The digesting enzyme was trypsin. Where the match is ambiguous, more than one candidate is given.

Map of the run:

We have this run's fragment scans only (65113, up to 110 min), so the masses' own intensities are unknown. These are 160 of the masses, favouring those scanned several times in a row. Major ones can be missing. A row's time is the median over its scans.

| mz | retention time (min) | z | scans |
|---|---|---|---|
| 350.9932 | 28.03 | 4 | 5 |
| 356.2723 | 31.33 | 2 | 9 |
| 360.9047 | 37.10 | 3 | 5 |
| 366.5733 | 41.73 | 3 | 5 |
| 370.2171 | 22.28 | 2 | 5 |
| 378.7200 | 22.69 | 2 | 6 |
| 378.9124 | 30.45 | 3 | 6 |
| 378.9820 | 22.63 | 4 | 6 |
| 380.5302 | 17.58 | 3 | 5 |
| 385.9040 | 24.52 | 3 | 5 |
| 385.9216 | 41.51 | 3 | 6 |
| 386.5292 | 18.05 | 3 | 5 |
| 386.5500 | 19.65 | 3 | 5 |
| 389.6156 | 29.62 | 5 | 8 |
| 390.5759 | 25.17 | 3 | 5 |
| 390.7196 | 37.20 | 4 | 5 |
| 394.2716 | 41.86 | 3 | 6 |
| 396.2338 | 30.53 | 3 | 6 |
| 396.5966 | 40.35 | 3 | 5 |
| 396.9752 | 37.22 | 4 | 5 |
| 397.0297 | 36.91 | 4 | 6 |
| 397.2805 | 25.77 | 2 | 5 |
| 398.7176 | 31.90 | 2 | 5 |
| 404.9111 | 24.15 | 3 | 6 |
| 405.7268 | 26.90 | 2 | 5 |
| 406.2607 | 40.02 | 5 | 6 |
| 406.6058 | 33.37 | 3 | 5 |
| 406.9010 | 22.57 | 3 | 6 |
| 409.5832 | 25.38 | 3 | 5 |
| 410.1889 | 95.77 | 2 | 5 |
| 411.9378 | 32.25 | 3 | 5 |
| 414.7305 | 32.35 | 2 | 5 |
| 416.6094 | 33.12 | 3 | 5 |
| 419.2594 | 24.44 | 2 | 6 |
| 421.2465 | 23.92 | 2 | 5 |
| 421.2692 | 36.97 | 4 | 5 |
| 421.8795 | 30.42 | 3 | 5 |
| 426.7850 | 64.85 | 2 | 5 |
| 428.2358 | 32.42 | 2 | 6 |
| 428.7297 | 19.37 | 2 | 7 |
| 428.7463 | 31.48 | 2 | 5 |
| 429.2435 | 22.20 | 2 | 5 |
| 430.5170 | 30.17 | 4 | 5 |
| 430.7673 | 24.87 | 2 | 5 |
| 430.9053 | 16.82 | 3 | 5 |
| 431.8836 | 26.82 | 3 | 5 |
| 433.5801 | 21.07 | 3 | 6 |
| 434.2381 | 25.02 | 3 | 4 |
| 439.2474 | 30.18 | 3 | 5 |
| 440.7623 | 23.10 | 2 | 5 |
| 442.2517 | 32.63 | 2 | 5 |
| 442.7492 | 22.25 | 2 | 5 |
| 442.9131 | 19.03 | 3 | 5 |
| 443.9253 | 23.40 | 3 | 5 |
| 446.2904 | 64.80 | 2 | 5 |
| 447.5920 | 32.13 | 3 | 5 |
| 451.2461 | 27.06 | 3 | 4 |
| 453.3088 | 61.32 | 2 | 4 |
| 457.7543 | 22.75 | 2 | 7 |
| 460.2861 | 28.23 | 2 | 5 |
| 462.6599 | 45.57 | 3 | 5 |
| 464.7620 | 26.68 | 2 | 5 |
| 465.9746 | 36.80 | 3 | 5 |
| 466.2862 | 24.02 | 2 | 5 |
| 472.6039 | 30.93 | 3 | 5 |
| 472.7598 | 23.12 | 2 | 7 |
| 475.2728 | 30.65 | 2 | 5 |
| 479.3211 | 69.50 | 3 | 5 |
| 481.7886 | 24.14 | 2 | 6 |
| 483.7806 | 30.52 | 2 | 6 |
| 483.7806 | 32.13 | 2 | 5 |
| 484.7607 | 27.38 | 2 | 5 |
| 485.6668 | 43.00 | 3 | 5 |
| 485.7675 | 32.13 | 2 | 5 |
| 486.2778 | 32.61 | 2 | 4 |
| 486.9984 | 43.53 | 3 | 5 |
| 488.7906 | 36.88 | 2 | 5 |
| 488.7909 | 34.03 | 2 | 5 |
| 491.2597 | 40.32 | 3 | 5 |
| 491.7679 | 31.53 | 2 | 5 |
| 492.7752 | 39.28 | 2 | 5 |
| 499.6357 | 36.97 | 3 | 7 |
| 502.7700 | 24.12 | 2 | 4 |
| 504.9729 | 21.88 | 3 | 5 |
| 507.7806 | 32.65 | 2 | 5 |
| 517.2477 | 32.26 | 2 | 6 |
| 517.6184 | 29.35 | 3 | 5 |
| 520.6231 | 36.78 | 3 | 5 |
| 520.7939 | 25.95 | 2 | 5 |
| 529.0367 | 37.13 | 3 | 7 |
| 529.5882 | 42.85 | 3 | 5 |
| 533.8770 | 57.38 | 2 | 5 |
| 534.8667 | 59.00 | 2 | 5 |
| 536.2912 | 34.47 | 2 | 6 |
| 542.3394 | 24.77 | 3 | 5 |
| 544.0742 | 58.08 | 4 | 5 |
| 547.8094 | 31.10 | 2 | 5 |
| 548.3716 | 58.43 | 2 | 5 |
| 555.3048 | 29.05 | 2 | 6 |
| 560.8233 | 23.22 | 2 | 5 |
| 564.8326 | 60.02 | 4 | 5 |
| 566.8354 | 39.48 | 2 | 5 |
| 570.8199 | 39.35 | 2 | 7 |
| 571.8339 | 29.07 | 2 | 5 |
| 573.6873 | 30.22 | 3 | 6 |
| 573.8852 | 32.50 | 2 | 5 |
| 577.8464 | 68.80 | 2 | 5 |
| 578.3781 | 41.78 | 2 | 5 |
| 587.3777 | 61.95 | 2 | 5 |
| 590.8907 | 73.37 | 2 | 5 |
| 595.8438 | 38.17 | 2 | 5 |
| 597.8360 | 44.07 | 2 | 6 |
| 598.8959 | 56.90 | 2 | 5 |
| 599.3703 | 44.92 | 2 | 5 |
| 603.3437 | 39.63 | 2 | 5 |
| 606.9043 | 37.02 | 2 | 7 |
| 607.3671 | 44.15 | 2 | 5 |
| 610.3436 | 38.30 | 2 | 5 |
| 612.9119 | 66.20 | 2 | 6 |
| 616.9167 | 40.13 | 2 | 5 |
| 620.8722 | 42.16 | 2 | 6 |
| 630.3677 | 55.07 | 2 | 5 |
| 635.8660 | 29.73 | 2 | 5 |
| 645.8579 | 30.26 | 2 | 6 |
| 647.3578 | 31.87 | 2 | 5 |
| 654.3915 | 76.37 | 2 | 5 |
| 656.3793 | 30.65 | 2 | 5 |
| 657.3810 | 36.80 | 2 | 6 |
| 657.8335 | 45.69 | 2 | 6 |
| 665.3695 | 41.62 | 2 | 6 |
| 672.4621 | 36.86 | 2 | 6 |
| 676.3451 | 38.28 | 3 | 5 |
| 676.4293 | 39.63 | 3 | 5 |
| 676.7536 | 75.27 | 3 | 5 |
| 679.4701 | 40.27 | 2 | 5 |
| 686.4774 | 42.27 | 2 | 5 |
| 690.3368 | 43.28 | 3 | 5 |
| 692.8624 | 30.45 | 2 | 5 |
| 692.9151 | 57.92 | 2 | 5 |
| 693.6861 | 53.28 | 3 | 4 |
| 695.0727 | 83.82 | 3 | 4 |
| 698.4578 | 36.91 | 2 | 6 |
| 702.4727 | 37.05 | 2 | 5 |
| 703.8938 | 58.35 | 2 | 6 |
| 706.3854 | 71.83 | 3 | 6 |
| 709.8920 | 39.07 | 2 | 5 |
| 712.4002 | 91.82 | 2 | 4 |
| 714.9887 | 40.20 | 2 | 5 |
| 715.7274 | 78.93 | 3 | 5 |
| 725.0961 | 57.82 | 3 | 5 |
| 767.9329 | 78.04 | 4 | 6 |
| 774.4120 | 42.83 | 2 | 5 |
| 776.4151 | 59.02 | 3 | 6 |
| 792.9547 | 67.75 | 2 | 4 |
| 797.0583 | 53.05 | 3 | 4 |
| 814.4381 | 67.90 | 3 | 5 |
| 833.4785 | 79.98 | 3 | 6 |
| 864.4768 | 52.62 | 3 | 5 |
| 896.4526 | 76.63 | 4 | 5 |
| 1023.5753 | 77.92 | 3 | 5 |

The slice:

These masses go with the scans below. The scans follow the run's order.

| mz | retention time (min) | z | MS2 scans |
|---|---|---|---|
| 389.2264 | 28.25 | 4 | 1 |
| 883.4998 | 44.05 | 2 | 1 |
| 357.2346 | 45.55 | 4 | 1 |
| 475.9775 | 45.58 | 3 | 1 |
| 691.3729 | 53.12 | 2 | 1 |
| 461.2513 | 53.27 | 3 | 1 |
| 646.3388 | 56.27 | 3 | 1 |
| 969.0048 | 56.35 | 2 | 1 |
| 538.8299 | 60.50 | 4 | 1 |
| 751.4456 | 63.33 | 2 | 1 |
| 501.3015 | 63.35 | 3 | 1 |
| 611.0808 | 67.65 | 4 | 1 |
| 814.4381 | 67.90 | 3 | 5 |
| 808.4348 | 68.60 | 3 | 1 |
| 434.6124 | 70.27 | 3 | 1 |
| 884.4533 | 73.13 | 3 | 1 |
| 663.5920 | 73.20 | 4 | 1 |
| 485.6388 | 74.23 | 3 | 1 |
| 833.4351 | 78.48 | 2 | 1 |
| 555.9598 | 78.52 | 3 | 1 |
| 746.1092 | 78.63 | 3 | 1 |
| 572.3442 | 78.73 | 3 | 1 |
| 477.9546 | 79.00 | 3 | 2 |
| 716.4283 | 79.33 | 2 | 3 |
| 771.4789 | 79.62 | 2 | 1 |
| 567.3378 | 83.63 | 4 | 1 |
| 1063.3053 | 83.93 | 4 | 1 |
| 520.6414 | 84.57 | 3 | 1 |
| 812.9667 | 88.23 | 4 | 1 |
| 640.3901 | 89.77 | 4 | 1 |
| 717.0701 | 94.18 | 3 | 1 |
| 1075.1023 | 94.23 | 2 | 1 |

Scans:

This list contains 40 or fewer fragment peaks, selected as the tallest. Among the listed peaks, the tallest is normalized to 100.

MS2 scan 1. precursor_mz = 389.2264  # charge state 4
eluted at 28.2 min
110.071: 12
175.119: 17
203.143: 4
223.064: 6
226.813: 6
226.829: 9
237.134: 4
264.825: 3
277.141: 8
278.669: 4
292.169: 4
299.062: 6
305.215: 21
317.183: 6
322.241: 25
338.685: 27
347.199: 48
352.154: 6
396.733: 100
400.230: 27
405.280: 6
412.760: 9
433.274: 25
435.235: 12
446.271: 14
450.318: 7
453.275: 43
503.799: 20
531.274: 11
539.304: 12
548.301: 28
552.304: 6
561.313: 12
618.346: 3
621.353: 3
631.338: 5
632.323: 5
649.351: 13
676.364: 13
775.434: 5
Ions assigned: y6 2+ = 396.733; y5 2+ = 347.199; y7 2+ = 453.275; b2 = 548.301; y3 = 400.230; y5-NH3 2+ = 338.685; b1 = 433.274; tag ion = 305.215; y8 2+ = 503.799; y1 = 175.119; y5-NH3 = 676.364; b3 = 649.351; y4-NH3 = 539.304; H immonium = 110.071; y9 2+ = 561.313; b2-NH3 = 531.274; y9-H2O 2+ = 552.304; a1 = 405.280; b3-H2O = 631.338; b3-NH3 = 632.323; y6-NH3 = 775.434; VH internal = 237.134; y4 2+ = 278.669; y6 3+ = 264.825; a3 = 621.353
ID: [TMTpro]-QDTIVHRPQR
Est. probability: 99%

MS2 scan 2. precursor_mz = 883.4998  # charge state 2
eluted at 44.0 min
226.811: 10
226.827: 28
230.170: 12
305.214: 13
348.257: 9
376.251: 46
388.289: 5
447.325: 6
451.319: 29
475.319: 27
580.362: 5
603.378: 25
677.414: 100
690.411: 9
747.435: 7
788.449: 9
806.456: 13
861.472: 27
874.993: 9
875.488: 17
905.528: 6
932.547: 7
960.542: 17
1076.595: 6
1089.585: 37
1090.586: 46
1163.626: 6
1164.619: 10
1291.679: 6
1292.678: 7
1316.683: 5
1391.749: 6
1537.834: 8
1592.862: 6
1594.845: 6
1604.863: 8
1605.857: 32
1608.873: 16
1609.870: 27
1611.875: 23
Ions assigned: y3 = 677.414; b1 = 376.251; b8 iso1 = 1090.586; b8 = 1089.585; y1 = 451.319; b6 = 861.472; b2 = 475.319; b3 = 603.378; b7 = 960.542; precursor-NH3 2+ iso1 = 875.488; tag ion = 305.214; y4 = 806.456; precursor-NH3 2+ = 874.993; a1 = 348.257; y4-H2O = 788.449; b4 = 690.411; y9 iso1 = 1292.678; a7 = 932.547; b5 = 747.435; y7 = 1076.595; y8 = 1163.626; y5 = 905.528; y9 = 1291.679; a2 = 447.325; y2 = 580.362
ID: [TMTpro]-AVQSGNVEPEK[TMTpro]
Est. probability: 99%

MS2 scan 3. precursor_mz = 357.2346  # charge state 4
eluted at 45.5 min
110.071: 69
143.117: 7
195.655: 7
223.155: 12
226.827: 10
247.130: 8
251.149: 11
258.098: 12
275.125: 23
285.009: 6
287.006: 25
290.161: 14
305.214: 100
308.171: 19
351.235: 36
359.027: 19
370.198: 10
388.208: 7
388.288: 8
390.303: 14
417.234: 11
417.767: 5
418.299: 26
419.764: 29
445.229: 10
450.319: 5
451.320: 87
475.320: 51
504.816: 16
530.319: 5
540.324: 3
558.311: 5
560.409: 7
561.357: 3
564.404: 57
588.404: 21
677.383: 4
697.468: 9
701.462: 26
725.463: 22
Ions assigned: tag ion = 305.214; y1 = 451.320; H immonium = 110.071; y2 = 564.404; b2 = 475.320; y3 2+ = 351.235; y4 2+ = 419.764; b1 = 418.299; y3 = 701.462; HH internal = 275.125; b4 = 725.463; b3 = 588.404; GIH internal = 308.171; y6 2+ = 504.816; a1 = 390.303; IH-CO internal = 223.155; IH internal = 251.149; GIHH internal = 445.229; a4 = 697.468; HH-CO internal = 247.130; IHH internal = 388.208; a3 = 560.409
ID: [TMTpro]-LGIHHIK[TMTpro]
Est. probability: 99%

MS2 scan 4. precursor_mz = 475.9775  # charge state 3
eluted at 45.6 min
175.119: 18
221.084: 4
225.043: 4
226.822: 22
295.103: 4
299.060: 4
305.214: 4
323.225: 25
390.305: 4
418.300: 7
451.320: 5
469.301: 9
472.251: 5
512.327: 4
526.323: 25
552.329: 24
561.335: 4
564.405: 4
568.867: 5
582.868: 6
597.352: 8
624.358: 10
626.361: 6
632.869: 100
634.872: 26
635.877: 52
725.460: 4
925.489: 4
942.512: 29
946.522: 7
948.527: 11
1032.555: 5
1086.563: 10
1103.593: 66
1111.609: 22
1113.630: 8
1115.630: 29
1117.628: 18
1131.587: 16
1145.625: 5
The same neutral mass as scan 3, at another charge and at about the same time. Shared peaks include scan 3's b1, b4, y1 and y2.
Ions assigned: b1 = 418.300; y1 = 451.320; tag ion = 305.214; b4 = 725.460; y2 = 564.405; a1 = 390.305
ID: [TMTpro]-LGIHHIK[TMTpro]
Est. probability: 90%

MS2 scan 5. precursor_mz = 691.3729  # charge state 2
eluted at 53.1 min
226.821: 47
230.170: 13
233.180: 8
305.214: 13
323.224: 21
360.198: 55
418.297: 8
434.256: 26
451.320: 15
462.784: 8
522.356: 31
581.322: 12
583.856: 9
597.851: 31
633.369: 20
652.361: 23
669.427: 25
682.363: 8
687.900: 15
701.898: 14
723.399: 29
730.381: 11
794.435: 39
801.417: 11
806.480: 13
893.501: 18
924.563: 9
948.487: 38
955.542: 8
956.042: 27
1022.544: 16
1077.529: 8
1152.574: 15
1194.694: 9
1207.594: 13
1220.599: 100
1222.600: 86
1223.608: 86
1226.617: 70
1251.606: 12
Ions assigned: y3 = 360.198; b5 = 794.435; y9 = 948.487; b4 = 723.399; b1 = 434.256; b3 = 652.361; b6 = 893.501; b7 = 1022.544; tag ion = 305.214; b2 = 581.322; y7 = 730.381; y8 = 801.417; precursor-H2O 2+ = 682.363
ID: [TMTpro]-EFAAAVEGQR
Est. probability: 99%

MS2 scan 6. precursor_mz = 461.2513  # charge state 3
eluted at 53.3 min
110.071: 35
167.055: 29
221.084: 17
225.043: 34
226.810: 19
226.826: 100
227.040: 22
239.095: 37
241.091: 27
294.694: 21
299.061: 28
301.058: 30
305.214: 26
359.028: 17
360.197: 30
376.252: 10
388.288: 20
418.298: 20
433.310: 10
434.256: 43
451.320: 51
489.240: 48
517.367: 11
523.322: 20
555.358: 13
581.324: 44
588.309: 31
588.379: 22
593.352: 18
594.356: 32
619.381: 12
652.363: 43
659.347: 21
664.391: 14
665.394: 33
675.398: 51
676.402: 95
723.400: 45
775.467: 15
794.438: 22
The same neutral mass as scan 5, at another charge and at about the same time. Recurring here: that scan's b1, b2, b3, b4, b5 and y3.
Ions assigned: y4 = 489.240; b4 = 723.400; b2 = 581.324; b1 = 434.256; b3 = 652.363; y5 = 588.309; y3 = 360.197; tag ion = 305.214; b5 = 794.438; y6 = 659.347
ID: [TMTpro]-EFAAAVEGQR
Est. probability: 99%

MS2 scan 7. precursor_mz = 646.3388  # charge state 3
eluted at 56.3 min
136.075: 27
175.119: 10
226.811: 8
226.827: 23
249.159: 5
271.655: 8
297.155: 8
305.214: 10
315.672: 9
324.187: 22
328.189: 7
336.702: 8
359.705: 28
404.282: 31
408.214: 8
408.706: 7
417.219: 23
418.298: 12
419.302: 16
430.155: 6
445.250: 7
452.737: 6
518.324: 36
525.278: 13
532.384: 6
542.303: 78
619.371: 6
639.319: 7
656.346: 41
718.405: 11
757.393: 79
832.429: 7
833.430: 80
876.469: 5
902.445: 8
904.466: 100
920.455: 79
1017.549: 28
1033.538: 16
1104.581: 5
Ions assigned: b6 = 904.466; b5 = 833.430; y7 = 757.393; y8 = 920.455; y5 = 542.303; y6 = 656.346; b2 = 518.324; b1 = 404.282; b7 = 1017.549; Y immonium = 136.075; y9 = 1033.538; y5-NH3 = 525.278; b4 = 718.405; y1 = 175.119; tag ion = 305.214; y5 2+ = 271.655; PAQ internal = 297.155; y8-H2O = 902.445; y6-NH3 = 639.319; y4 = 445.250; NEAD internal = 430.155; a3 = 619.371; a6 = 876.469; y10 = 1104.581
ID: [TMTpro]-VNEADALYTNPAQAR
Est. probability: 99%

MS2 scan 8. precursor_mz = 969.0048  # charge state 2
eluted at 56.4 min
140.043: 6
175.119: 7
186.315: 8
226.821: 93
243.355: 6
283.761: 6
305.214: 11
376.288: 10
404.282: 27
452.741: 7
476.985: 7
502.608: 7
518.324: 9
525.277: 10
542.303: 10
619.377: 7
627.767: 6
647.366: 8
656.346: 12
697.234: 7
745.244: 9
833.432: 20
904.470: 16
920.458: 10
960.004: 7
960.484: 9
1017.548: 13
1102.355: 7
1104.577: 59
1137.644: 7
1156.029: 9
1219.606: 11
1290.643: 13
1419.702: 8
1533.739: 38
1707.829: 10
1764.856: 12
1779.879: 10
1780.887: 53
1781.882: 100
Same neutral mass as scan 7, in a different charge state and at about the same time. Shared peaks include scan 7's b5, b6, b7, y1, y5, y6, y8 and y10.
Ions assigned: y10 = 1104.577; y14 = 1533.739; b1 = 404.282; b5 = 833.432; b6 = 904.470; y12 = 1290.643; b7 = 1017.548; y6 = 656.346; y11 = 1219.606; tag ion = 305.214; y5 = 542.303; a1 = 376.288; y8 = 920.458; y5-NH3 = 525.277; precursor-NH3 2+ = 960.484; b2 = 518.324; b3 = 647.366; a3 = 619.377; precursor-H2O 2+ = 960.004; y1 = 175.119
ID: [TMTpro]-VNEADALYTNPAQAR
Est. probability: 99%

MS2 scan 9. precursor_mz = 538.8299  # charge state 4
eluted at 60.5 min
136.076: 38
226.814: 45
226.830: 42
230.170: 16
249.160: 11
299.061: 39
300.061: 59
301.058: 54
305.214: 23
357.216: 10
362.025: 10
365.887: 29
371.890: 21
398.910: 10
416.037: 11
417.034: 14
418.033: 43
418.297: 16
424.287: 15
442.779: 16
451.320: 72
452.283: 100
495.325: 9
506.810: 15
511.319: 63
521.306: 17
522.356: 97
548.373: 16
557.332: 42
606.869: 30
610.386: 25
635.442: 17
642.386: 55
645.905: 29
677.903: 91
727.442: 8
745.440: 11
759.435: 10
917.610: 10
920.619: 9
Ions assigned: y2 = 522.356; b7 2+ = 677.903; y1 = 451.320; b6 2+ = 642.386; b4 2+ = 557.332; Y immonium = 136.076; b5 2+ = 606.869; tag ion = 305.214; y3 = 635.442; b2 2+ = 442.779; b3 2+ = 506.810; b8 2+ = 759.435
ID: [TMTpro]-M[Oxidation]K[TMTpro]QTVAAYIAK[TMTpro]
Est. probability: 99%

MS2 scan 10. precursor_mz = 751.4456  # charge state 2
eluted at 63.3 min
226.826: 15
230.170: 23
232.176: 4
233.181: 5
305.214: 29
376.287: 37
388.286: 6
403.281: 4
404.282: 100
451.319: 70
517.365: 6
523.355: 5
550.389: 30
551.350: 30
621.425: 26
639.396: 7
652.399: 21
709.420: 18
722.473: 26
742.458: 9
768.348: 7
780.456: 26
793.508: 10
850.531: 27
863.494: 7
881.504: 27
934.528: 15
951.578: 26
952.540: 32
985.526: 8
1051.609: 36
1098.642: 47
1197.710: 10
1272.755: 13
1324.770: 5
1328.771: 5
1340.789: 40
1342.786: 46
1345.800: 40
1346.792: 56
Ions assigned: b1 = 404.282; y1 = 451.319; a1 = 376.287; tag ion = 305.214; y6 = 985.526; b5 = 863.494; y3 = 639.396; b2 = 517.365
ID: [TMTpro]-VLSQMTSK[TMTpro]
Est. probability: 75%
Other possibilities: [TMTpro]-VLAQM[Oxidation]TSK[TMTpro] (prob. 10%)
Likely interfering peptide: [TMTpro]-VFTGATAVK[TMTpro], charge 2, m/z 751.47; its peaks: y2 = 550.389; b2 = 551.350; y3 = 621.425; b3 = 652.399; b4 = 709.420; y4 = 722.473; b5 = 780.456; y5 = 793.508; y6 = 850.531; b6 = 881.504; y7 = 951.578; b7 = 952.540; b8 = 1051.609; y8 = 1098.642

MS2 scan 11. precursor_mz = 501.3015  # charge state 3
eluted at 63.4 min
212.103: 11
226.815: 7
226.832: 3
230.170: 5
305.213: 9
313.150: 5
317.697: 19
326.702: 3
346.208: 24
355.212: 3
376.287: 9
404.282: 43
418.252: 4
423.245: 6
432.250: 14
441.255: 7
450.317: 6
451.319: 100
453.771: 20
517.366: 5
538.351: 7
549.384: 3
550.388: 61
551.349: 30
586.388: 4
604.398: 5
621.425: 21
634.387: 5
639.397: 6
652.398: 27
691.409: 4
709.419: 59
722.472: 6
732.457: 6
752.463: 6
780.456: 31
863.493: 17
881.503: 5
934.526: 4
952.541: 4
Ions assigned: y1 = 451.319; b1 = 404.282; b5 = 863.493; tag ion = 305.213; a1 = 376.287; y2 = 538.351; b4 = 732.457; y3 = 639.397; b2 = 517.366; b3 = 604.398; b3-H2O = 586.388
ID: [TMTpro]-VLSQMTSK[TMTpro]
Est. probability: 99%
Likely interfering peptide: [TMTpro]-VFTGATAVK[TMTpro], charge 3, m/z 501.31; its peaks: y2 = 550.388; b2 = 551.349; y3 = 621.425; b3 = 652.398; b4 = 709.419; y4 = 722.472; b5 = 780.456; b6 = 881.503; b7 = 952.541

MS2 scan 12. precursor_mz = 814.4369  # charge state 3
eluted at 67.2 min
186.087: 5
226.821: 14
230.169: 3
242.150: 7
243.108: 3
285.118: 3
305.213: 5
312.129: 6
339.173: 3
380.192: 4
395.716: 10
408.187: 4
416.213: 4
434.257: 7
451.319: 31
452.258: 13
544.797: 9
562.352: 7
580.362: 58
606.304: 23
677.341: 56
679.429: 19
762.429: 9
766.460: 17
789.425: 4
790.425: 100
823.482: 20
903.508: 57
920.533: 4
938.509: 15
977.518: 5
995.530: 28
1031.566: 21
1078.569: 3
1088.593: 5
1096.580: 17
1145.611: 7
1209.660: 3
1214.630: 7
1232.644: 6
Ions assigned: b5 = 790.425; y2 = 580.362; b6 = 903.508; b4 = 677.341; y1 = 451.319; y7 = 995.530; b3 = 606.304; b7 = 1031.566; y5 = 823.482; y3 = 679.429; y4 = 766.460; y8 = 1096.580; y6 = 938.509; a5 = 762.429; b1 = 434.257; b10-H2O = 1214.630; y2-H2O = 562.352; LQ internal = 242.150; b9 = 1145.611; b10 = 1232.644; tag ion = 305.213; y7-H2O = 977.518; QG internal = 186.087; b8 = 1088.593; y9 = 1209.660; QGG internal = 243.108; y8-H2O = 1078.569
ID: [TMTpro]-EGDALLQGGSLTGN[Deamidated]GSVEK[TMTpro]
Est. probability: 99%

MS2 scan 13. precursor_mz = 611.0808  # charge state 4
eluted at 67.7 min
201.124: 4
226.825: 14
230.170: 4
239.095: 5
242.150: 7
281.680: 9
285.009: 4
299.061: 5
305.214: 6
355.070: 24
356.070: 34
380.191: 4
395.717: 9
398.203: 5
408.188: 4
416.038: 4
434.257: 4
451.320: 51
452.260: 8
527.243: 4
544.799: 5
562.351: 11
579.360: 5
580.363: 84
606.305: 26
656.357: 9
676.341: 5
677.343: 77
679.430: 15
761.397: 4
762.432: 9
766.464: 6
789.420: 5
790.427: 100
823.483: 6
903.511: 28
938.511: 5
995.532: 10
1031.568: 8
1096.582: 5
Same neutral mass as scan 12, at another charge and at about the same time. Recurring here: scan 12's y1, y2, y3, y4, y5, y6, y7 and y8.
Ions assigned: b5 = 790.427; y2 = 580.363; b4 = 677.343; y1 = 451.320; b6 = 903.511; b3 = 606.305; y3 = 679.430; y2-H2O = 562.351; y7 = 995.532; y2-H2O 2+ = 281.680; a5 = 762.432; b7 = 1031.568; LQ internal = 242.150; y5 = 823.483; y4 = 766.464; tag ion = 305.214; y6 = 938.511; y8 = 1096.582; b1 = 434.257; SL internal = 201.124
ID: [TMTpro]-EGDALLQGGSLTGN[Deamidated]GSVEK[TMTpro]
Est. probability: 98%

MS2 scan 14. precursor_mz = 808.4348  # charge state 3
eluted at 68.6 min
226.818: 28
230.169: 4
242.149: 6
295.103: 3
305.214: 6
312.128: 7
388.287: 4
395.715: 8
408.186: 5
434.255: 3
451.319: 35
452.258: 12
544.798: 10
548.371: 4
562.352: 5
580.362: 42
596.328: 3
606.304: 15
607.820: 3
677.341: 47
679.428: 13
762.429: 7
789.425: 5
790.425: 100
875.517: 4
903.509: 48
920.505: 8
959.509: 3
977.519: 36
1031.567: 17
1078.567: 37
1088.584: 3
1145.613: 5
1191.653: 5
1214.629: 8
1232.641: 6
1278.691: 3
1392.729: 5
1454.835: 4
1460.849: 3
Relative to scan 12, the neutral mass is about 18.01 Da lighter. Recurring here: scan 12's b6, b7, b8, b9, b10, y1, y2 and y3. Moved by the same mass: that scan's y6 to 920.505, y7 to 977.519, y8 to 1078.567, y9 to 1191.653.
Ions assigned: b5 = 790.425; b6 = 903.509; b4 = 677.341; y2 = 580.362; y8 = 1078.567; y7 = 977.519; y1 = 451.319; b7 = 1031.567; b3 = 606.304; y3 = 679.428; y6 = 920.505; b10-H2O = 1214.629; a5 = 762.429; b10 = 1232.641; LQ internal = 242.149; tag ion = 305.214; y9 = 1191.653; y12 = 1392.729; b9 = 1145.613; y2-H2O = 562.352; a6 = 875.517; y7-H2O = 959.509; b8 = 1088.584; b1 = 434.255; y9 2+ = 596.328; y10 = 1278.691
ID: [TMTpro]-EGDALLQGGSLTGN[Ammonia-loss]GSVEK[TMTpro]
Est. probability: 70%

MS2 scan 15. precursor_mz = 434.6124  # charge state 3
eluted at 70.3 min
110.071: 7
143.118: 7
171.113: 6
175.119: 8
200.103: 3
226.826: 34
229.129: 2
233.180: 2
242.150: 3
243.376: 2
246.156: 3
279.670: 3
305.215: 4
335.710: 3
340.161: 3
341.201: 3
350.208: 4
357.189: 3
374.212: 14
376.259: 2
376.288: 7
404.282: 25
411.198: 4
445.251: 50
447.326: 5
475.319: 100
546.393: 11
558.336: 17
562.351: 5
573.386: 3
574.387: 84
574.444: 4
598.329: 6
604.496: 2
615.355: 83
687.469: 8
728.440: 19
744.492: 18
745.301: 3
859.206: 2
Ions assigned: b2 = 475.319; b3 = 574.387; y6 = 615.355; y4 = 445.251; b1 = 404.282; y7 = 728.440; b5 = 744.492; y5 = 558.336; y3 = 374.212; a3 = 546.393; y1 = 175.119; b4 = 687.469; a1 = 376.288; AV-CO internal = 143.118; y6-NH3 = 598.329; AV internal = 171.113; a2 = 447.326; tag ion = 305.215; y3-NH3 = 357.189; y2 = 246.156; y5 2+ = 279.670; AQ internal = 200.103; GLA internal = 242.150; y2-NH3 = 229.129
ID: [TMTpro]-VAVLGLAQAR
Est. probability: 99%

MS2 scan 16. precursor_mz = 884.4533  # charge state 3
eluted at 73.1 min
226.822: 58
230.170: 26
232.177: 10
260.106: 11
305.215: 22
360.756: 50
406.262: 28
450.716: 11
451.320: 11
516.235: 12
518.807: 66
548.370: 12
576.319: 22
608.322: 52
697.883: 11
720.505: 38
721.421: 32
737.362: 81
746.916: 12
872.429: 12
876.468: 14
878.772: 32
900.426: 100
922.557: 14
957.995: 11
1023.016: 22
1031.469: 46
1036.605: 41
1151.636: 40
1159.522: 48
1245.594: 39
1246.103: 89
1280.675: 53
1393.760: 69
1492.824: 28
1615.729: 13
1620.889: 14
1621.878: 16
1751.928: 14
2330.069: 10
Ions assigned: b5 = 900.426; b4 = 737.362; y9 = 1393.760; y6 2+ = 518.807; y8 = 1280.675; b3 = 608.322; y3 2+ = 360.756; b7 = 1159.522; b6 = 1031.469; y6 = 1036.605; y7 = 1151.636; y3 = 720.505; precursor-NH3 3+ = 878.772; b1 = 406.262; y10 = 1492.824; y7 2+ = 576.319; tag ion = 305.215; y5 = 922.557; y12 = 1751.928; y11 = 1620.889; y12 2+ = 876.468; y10 2+ = 746.916; a5 = 872.429; y13 2+ = 957.995; MQ internal = 260.106
ID: [TMTpro]-TSDEYMQVLEDNSDK[TMTpro]LR
Est. probability: 99%

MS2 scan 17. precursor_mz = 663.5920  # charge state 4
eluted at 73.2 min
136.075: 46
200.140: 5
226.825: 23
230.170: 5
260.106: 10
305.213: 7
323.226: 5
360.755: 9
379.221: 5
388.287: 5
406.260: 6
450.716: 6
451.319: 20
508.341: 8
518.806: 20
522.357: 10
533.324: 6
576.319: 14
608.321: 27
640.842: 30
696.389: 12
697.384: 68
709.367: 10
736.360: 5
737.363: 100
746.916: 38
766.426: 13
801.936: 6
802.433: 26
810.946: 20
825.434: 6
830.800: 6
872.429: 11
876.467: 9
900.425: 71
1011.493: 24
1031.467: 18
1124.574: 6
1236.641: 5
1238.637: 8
Same neutral mass as scan 16, at another charge and at about the same time. Shared peaks include scan 16's b4, b5, b6, y3 2+, y6 2+, y7 2+, y10 2+ and y12 2+.
Ions assigned: b4 = 737.363; b5 = 900.425; y9 2+ = 697.384; Y immonium = 136.075; y10 2+ = 746.916; y8 2+ = 640.842; b3 = 608.321; y11-NH3 2+ = 802.433; y11 2+ = 810.946; y6 2+ = 518.806; b6 = 1031.467; y7 2+ = 576.319; a5 = 872.429; MQ internal = 260.106; a4 = 709.367; y12 2+ = 876.467; y3 2+ = 360.755; tag ion = 305.213; y11-H2O 2+ = 801.936; b1 = 406.260
ID: [TMTpro]-TSDEYMQVLEDNSDK[TMTpro]LR
Est. probability: 99%

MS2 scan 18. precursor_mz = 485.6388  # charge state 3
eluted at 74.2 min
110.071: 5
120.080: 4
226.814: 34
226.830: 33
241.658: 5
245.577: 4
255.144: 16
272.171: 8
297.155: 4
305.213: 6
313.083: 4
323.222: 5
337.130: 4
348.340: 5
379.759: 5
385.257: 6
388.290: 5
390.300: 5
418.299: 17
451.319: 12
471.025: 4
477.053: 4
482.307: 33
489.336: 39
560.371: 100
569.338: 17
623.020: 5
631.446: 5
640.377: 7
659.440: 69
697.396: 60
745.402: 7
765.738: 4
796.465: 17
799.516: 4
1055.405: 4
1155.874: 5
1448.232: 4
Ions assigned: b3 = 560.371; b4 = 659.440; y7 = 697.396; b2 = 489.336; y4 = 482.307; y5 = 569.338; y8 = 796.465; b1 = 418.299; y2-NH3 = 255.144; y2 = 272.171; y6 = 640.377; tag ion = 305.213; y3 = 385.257; a4 = 631.446; a1 = 390.300; y4 2+ = 241.658
ID: [TMTpro]-LAAVVGASPLPR
Est. probability: 99%

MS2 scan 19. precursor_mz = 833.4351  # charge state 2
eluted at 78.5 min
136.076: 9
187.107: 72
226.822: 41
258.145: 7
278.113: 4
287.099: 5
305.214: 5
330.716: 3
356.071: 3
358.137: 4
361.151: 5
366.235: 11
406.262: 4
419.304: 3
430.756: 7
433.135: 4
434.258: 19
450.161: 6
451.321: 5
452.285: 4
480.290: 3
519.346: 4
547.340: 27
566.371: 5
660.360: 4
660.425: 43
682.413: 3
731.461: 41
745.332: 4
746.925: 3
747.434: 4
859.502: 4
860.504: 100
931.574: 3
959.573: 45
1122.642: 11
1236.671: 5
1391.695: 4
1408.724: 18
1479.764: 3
Ions assigned: b5 = 860.504; y2 = 187.107; b6 = 959.573; b3 = 660.425; b4 = 731.461; b2 = 547.340; b1 = 434.258; b10 = 1408.724; b7 = 1122.642; Y immonium = 136.076; y3 = 258.145; YNGD internal = 450.161; tag ion = 305.214; b8 = 1236.671; NGD internal = 287.099; NGDA internal = 358.137; a2 = 519.346; a1 = 406.262; b10-NH3 = 1391.695; YN internal = 278.113; a6 = 931.574; b11 = 1479.764
ID: [TMTpro]-EILAEVYNGDAPA
Est. probability: 99%

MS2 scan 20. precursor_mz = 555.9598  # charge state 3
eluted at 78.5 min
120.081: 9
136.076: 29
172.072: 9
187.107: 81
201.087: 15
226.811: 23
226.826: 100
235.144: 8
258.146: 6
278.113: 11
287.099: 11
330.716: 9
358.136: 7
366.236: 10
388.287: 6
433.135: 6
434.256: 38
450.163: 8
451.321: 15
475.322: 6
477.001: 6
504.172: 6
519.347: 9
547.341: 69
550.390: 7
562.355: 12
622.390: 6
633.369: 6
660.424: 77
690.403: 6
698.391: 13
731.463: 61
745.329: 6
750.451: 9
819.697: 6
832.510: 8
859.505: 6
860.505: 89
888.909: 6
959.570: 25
Same neutral mass as scan 19, in a different charge state and at about the same time. Shared peaks include scan 19's b1, b2, b3, b4, b5, b6, y2 and y3.
Ions assigned: b5 = 860.505; y2 = 187.107; b3 = 660.424; b2 = 547.341; b4 = 731.463; b1 = 434.256; Y immonium = 136.076; b6 = 959.570; AE internal = 201.087; NGD internal = 287.099; YN internal = 278.113; a2 = 519.347; NG internal = 172.072; a5 = 832.510; YNGD internal = 450.163; NGDA internal = 358.136; y3 = 258.146
ID: [TMTpro]-EILAEVYNGDAPA
Est. probability: 99%

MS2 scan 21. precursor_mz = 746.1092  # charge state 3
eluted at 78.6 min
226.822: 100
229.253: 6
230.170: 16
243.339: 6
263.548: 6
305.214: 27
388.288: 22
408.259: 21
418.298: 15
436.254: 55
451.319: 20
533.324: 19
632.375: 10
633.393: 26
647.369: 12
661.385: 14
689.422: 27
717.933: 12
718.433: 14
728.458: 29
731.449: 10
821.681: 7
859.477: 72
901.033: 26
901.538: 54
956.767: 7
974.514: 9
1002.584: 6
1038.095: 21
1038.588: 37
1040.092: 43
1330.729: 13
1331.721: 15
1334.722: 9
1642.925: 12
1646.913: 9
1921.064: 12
Ions assigned: y8 = 859.477; b1 = 436.254; y14 2+ iso1 = 901.538; tag ion = 305.214; b7 2+ = 689.422; y14 2+ = 901.033; a1 = 408.259; b8 2+ iso1 = 718.433; b8 2+ = 717.933; b4 = 731.449; b3 = 632.375
ID: [TMTpro]-MPVVVK[TMTpro]DGPGFLVNR
Est. probability: 90%

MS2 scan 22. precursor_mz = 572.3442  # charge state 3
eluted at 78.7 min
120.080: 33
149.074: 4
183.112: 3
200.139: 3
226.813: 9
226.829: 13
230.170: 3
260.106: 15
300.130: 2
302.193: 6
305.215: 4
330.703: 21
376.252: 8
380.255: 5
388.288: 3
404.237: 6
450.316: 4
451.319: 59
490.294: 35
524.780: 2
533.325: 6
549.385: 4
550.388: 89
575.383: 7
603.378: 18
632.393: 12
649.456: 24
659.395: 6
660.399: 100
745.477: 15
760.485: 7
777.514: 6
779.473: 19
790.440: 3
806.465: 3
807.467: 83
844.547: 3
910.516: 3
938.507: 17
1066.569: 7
Ions assigned: b4 = 660.399; y2 = 550.388; b5 = 807.467; y1 = 451.319; b2 = 490.294; F immonium = 120.080; y3 = 649.456; a5 = 779.473; b3 = 603.378; b6 = 938.507; MQ internal = 260.106; b1 = 376.252; b7 = 1066.569; y4-NH3 = 760.485; a3 = 575.383; y4 = 777.514; tag ion = 305.215; b5-NH3 = 790.440; a6 = 910.516
ID: [TMTpro]-ANIGFMQVVK[TMTpro]
Est. probability: 99%

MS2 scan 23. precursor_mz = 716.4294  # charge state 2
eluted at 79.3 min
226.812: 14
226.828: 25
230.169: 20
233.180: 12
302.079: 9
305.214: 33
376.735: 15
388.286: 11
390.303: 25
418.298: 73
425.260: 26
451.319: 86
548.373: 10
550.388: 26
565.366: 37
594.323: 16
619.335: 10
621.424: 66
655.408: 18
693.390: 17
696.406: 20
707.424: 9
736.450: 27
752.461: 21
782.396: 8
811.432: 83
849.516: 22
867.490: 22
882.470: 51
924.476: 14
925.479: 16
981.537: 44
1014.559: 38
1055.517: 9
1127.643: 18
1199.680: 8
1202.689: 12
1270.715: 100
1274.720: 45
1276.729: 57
Ions assigned: y1 = 451.319; b4 = 811.432; b1 = 418.298; y3 = 621.424; b5 = 882.470; b6 = 981.537; y6 = 1014.559; b2 = 565.366; tag ion = 305.214; y4 = 736.450; y2 = 550.388; a1 = 390.303; y5 = 867.490; b3 = 696.406; precursor-H2O 2+ = 707.424
ID: [TMTpro]-LFMDAVK[TMTpro]
Est. probability: 99%
Likely interfering peptide: [TMTpro]-MASVSSGMQLPPGFK[TMTpro], charge 3, m/z 715.73; its peaks: b3 = 594.323; y3 = 655.408; b4 = 693.390; y4 = 752.461; y5 = 849.516; b7 = 924.476; b8 = 1055.517

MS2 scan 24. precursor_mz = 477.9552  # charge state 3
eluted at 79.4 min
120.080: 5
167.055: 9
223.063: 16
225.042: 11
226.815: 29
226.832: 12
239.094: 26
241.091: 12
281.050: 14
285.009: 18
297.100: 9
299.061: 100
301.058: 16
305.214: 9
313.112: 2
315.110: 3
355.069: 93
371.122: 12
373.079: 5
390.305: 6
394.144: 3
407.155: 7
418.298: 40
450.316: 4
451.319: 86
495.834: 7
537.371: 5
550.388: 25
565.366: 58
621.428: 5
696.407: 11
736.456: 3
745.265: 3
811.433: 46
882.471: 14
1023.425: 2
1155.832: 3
The same neutral mass as scan 23, at another charge and at about the same time. Shared peaks include scan 23's b2, b3, b4, b5, y1, y2, y3 and y4.
Ions assigned: y1 = 451.319; b2 = 565.366; b4 = 811.433; b1 = 418.298; y2 = 550.388; b5 = 882.471; b3 = 696.407; tag ion = 305.214; a1 = 390.305; a2 = 537.371; y3 = 621.428; F immonium = 120.080; y4 = 736.456; FMD internal = 394.144
ID: [TMTpro]-LFMDAVK[TMTpro]
Est. probability: 99%

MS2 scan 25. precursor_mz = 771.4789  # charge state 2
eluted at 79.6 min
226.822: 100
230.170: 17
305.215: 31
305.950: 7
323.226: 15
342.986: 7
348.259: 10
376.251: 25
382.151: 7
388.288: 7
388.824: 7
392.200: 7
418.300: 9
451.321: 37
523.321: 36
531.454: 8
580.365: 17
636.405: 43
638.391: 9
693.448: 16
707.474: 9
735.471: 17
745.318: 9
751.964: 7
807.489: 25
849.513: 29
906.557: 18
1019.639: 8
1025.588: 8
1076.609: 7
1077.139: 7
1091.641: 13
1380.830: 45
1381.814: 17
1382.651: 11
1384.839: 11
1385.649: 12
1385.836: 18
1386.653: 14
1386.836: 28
Ions assigned: b3 = 636.405; y1 = 451.321; b2 = 523.321; tag ion = 305.215; b5 = 849.513; b1 = 376.251; y4 = 807.489; y5 = 906.557; b4 = 735.471; y2 = 580.365; y3 = 693.448; b7 = 1091.641; a1 = 348.259; a4 = 707.474; y6 = 1019.639
ID: [TMTpro]-AFLVNIEK[TMTpro]
Est. probability: 99%

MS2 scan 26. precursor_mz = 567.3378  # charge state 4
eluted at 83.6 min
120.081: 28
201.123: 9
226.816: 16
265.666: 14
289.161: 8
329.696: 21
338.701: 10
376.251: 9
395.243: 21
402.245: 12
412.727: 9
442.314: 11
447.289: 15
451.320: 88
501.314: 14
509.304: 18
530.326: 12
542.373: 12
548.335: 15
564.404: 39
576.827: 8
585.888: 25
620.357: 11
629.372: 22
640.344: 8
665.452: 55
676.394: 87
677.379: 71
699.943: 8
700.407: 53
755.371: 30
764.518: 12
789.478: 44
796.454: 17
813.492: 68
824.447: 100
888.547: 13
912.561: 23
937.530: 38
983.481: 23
Ions assigned: y1 = 451.320; b4 = 755.371; F immonium = 120.081; y5 2+ = 585.888; b6 = 983.481; b2 = 509.304; y4 2+ = 542.373; y2 2+ = 442.314; y7 2+ = 699.943; b3 = 640.344
ID: [TMTpro]-GFMDLDISSLK[TMTpro]K[TMTpro]
Est. probability: 99%

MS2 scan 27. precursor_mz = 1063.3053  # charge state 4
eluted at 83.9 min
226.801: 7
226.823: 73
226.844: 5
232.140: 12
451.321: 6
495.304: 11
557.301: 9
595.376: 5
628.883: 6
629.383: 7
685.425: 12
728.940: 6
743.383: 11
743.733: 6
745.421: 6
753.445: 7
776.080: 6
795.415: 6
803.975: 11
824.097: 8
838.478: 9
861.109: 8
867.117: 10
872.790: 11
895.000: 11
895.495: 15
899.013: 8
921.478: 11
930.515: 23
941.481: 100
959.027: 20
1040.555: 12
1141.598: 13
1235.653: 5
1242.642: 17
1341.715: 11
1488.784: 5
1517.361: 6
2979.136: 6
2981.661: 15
Ions assigned: y8 = 941.481; b12 2+ = 930.515; b13 2+ = 959.027; y11 = 1242.642; b11 2+ iso1 = 895.495; y10 = 1141.598; y9 = 1040.555; y2 = 232.140; b7 2+ = 685.425; b21 3+ = 921.478; y12 = 1341.715; y6 = 743.383; b11 2+ = 895.000; b3 2+ = 495.304; b2 = 557.301; b6 2+ iso1 = 629.383; b8 2+ = 728.940; b6 2+ = 628.883; b16 3+ = 743.733; y13 = 1488.784
ID: [TMTpro]-HDK[TMTpro]PGILSM[Oxidation]ANAGPNTNGSQFFVTTVPTPWLDGR
Est. probability: 99%

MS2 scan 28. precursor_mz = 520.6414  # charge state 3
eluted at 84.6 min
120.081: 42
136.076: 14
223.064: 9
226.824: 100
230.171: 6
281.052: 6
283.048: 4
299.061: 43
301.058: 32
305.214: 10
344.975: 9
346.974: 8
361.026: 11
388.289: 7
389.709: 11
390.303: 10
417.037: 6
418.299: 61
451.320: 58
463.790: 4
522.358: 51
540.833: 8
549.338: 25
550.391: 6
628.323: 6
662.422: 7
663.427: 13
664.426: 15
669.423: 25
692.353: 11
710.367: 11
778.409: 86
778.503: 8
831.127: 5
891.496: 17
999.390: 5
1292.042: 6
Ions assigned: b4 = 778.409; b1 = 418.299; y1 = 451.320; y2 = 522.358; F immonium = 120.081; b2 = 549.338; y3 = 669.423; b5 = 891.496; a1 = 390.303; tag ion = 305.214
ID: [TMTpro]-LMNDLFAK[TMTpro]
Est. probability: 99%

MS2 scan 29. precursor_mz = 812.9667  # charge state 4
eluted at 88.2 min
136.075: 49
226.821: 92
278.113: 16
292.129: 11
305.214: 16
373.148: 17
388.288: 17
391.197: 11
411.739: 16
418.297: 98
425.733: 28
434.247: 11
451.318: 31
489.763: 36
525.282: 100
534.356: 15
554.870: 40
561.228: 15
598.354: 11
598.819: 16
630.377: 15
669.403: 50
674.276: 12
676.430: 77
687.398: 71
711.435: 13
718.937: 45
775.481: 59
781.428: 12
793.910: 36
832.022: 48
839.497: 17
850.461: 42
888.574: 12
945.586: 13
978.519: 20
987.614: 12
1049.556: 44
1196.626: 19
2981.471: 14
Ions assigned: b1 = 418.297; y3 = 676.430; b4 = 687.398; y8 2+ = 775.481; y6 2+ = 669.403; Y immonium = 136.075; y9 2+ = 832.022; y7 2+ = 718.937; b7 = 1049.556; b5 = 850.461; y4 2+ = 554.870; y1 = 451.318; b6 = 978.519; b8 = 1196.626; tag ion = 305.214; YN internal = 278.113; PDGYQ internal = 561.228; b3 = 630.377; y11 2+ = 945.586; YQ internal = 292.129; YNI internal = 391.197
ID: [TMTpro]-IPDGYQAFYNIILVNDK[TMTpro]PQK[TMTpro]
Est. probability: 99%

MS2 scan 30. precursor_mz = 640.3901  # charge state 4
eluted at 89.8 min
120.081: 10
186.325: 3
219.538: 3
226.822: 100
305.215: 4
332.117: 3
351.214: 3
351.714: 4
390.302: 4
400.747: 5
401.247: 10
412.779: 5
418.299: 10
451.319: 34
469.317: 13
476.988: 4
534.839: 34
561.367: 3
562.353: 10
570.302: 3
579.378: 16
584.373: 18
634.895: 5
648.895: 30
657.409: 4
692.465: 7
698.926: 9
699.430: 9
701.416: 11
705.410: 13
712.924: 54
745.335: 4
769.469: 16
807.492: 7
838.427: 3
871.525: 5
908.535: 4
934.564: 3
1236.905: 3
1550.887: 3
Ions assigned: b7 2+ = 712.924; y1 = 451.319; b4 2+ = 534.839; b6 2+ = 648.895; b5 2+ = 584.373; b8 2+ = 769.469; y2 = 579.378; b3 2+ = 469.317; y2-NH3 = 562.353; y3 = 692.465; y4 = 807.492; b2 2+ = 412.779; y5 = 908.535; tag ion = 305.215; y2-H2O = 561.367
ID: [TMTpro]-SK[TMTpro]LMVEQILTDLQK[TMTpro]
Est. probability: 99%

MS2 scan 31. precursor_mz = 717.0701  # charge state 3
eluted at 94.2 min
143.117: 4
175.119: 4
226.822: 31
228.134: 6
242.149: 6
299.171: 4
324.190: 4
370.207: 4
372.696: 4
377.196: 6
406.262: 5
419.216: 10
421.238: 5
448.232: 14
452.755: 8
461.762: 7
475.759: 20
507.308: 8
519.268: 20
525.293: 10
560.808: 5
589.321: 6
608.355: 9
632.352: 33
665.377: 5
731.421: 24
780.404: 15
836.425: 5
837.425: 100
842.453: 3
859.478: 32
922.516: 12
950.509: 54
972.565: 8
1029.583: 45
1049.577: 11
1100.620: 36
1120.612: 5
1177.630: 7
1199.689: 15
Ions assigned: b6 = 837.425; b7 = 950.509; y10 = 1029.583; y11 = 1100.620; y6 = 632.352; y8 = 859.478; y7 = 731.421; y5 = 519.268; y12 = 1199.689; b5 = 780.404; y4 = 448.232; a7 = 922.516; b8 = 1049.577; b3 = 608.355; b2 = 507.308; y9 = 972.565; b10 = 1177.630; y3 = 377.196; LQ internal = 242.149; QV internal = 228.134; b9 = 1120.612; b1 = 406.262; b4 = 665.377; y1 = 175.119; AGLQ internal = 370.207; GLQ internal = 299.171; y8-NH3 = 842.453
ID: [TMTpro]-TTTGDGIVAGLQVLAAMAR
Est. probability: 99%

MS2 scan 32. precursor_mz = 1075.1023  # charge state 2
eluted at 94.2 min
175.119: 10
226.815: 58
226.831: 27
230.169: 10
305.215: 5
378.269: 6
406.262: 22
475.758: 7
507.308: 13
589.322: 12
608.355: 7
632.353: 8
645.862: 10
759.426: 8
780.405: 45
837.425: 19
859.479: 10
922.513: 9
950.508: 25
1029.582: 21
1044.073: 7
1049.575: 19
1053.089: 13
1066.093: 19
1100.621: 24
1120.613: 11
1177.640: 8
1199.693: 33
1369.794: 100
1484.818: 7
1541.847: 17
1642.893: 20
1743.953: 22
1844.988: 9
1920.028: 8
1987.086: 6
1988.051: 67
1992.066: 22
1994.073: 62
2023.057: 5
The same neutral mass as scan 31, in a different charge state and at about the same time. Shared peaks include that scan's b9, b10, y1, y6, y8, y10, y11 and y12.
Ions assigned: y14 = 1369.794; b5 = 780.405; y12 = 1199.693; b7 = 950.508; y11 = 1100.621; y18 = 1743.953; b1 = 406.262; y10 = 1029.582; y17 = 1642.893; b6 = 837.425; precursor-H2O 2+ = 1066.093; b8 = 1049.575; y16 = 1541.847; b2 = 507.308; b9 = 1120.613; y1 = 175.119; y8 = 859.479; a7 = 922.513; y6 = 632.353; b10 = 1177.640; y15 = 1484.818; b3 = 608.355; a1 = 378.269; tag ion = 305.215
ID: [TMTpro]-TTTGDGIVAGLQVLAAMAR
Est. probability: 99%

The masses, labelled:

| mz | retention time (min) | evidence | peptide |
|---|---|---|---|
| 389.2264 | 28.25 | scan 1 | [TMTpro]-QDTIVHRPQR |
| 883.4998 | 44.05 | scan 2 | [TMTpro]-AVQSGNVEPEK[TMTpro] |
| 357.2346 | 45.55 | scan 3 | [TMTpro]-LGIHHIK[TMTpro] |
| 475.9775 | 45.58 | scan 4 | [TMTpro]-LGIHHIK[TMTpro] |
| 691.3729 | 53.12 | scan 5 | [TMTpro]-EFAAAVEGQR |
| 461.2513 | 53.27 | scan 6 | [TMTpro]-EFAAAVEGQR |
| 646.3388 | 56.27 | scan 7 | [TMTpro]-VNEADALYTNPAQAR |
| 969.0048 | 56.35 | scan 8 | [TMTpro]-VNEADALYTNPAQAR |
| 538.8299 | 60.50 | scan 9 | [TMTpro]-M[Oxidation]K[TMTpro]QTVAAYIAK[TMTpro] |
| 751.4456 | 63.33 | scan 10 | [TMTpro]-VLSQMTSK[TMTpro] (uncertain) |
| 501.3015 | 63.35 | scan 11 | [TMTpro]-VLSQMTSK[TMTpro] |
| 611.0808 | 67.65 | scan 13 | [TMTpro]-EGDALLQGGSLTGN[Deamidated]GSVEK[TMTpro] |
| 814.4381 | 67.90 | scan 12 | [TMTpro]-EGDALLQGGSLTGN[Deamidated]GSVEK[TMTpro] |
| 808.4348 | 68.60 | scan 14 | [TMTpro]-EGDALLQGGSLTGN[Ammonia-loss]GSVEK[TMTpro] (uncertain) |
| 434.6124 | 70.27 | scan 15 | [TMTpro]-VAVLGLAQAR |
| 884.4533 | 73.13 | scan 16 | [TMTpro]-TSDEYMQVLEDNSDK[TMTpro]LR |
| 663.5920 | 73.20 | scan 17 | [TMTpro]-TSDEYMQVLEDNSDK[TMTpro]LR |
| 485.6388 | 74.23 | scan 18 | [TMTpro]-LAAVVGASPLPR |
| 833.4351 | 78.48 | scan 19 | [TMTpro]-EILAEVYNGDAPA |
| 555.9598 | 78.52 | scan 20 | [TMTpro]-EILAEVYNGDAPA |
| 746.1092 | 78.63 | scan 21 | [TMTpro]-MPVVVK[TMTpro]DGPGFLVNR |
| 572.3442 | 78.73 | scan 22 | [TMTpro]-ANIGFMQVVK[TMTpro] |
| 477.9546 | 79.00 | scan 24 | [TMTpro]-LFMDAVK[TMTpro] |
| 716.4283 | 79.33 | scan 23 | [TMTpro]-LFMDAVK[TMTpro] |
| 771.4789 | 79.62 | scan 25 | [TMTpro]-AFLVNIEK[TMTpro] |
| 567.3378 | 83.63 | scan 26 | [TMTpro]-GFMDLDISSLK[TMTpro]K[TMTpro] |
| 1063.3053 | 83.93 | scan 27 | [TMTpro]-HDK[TMTpro]PGILSM[Oxidation]ANAGPNTNGSQFFVTTVPTPWLDGR |
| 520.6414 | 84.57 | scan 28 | [TMTpro]-LMNDLFAK[TMTpro] |
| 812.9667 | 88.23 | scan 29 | [TMTpro]-IPDGYQAFYNIILVNDK[TMTpro]PQK[TMTpro] |
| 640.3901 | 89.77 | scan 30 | [TMTpro]-SK[TMTpro]LMVEQILTDLQK[TMTpro] |
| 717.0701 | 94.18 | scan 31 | [TMTpro]-TTTGDGIVAGLQVLAAMAR |
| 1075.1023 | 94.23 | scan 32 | [TMTpro]-TTTGDGIVAGLQVLAAMAR |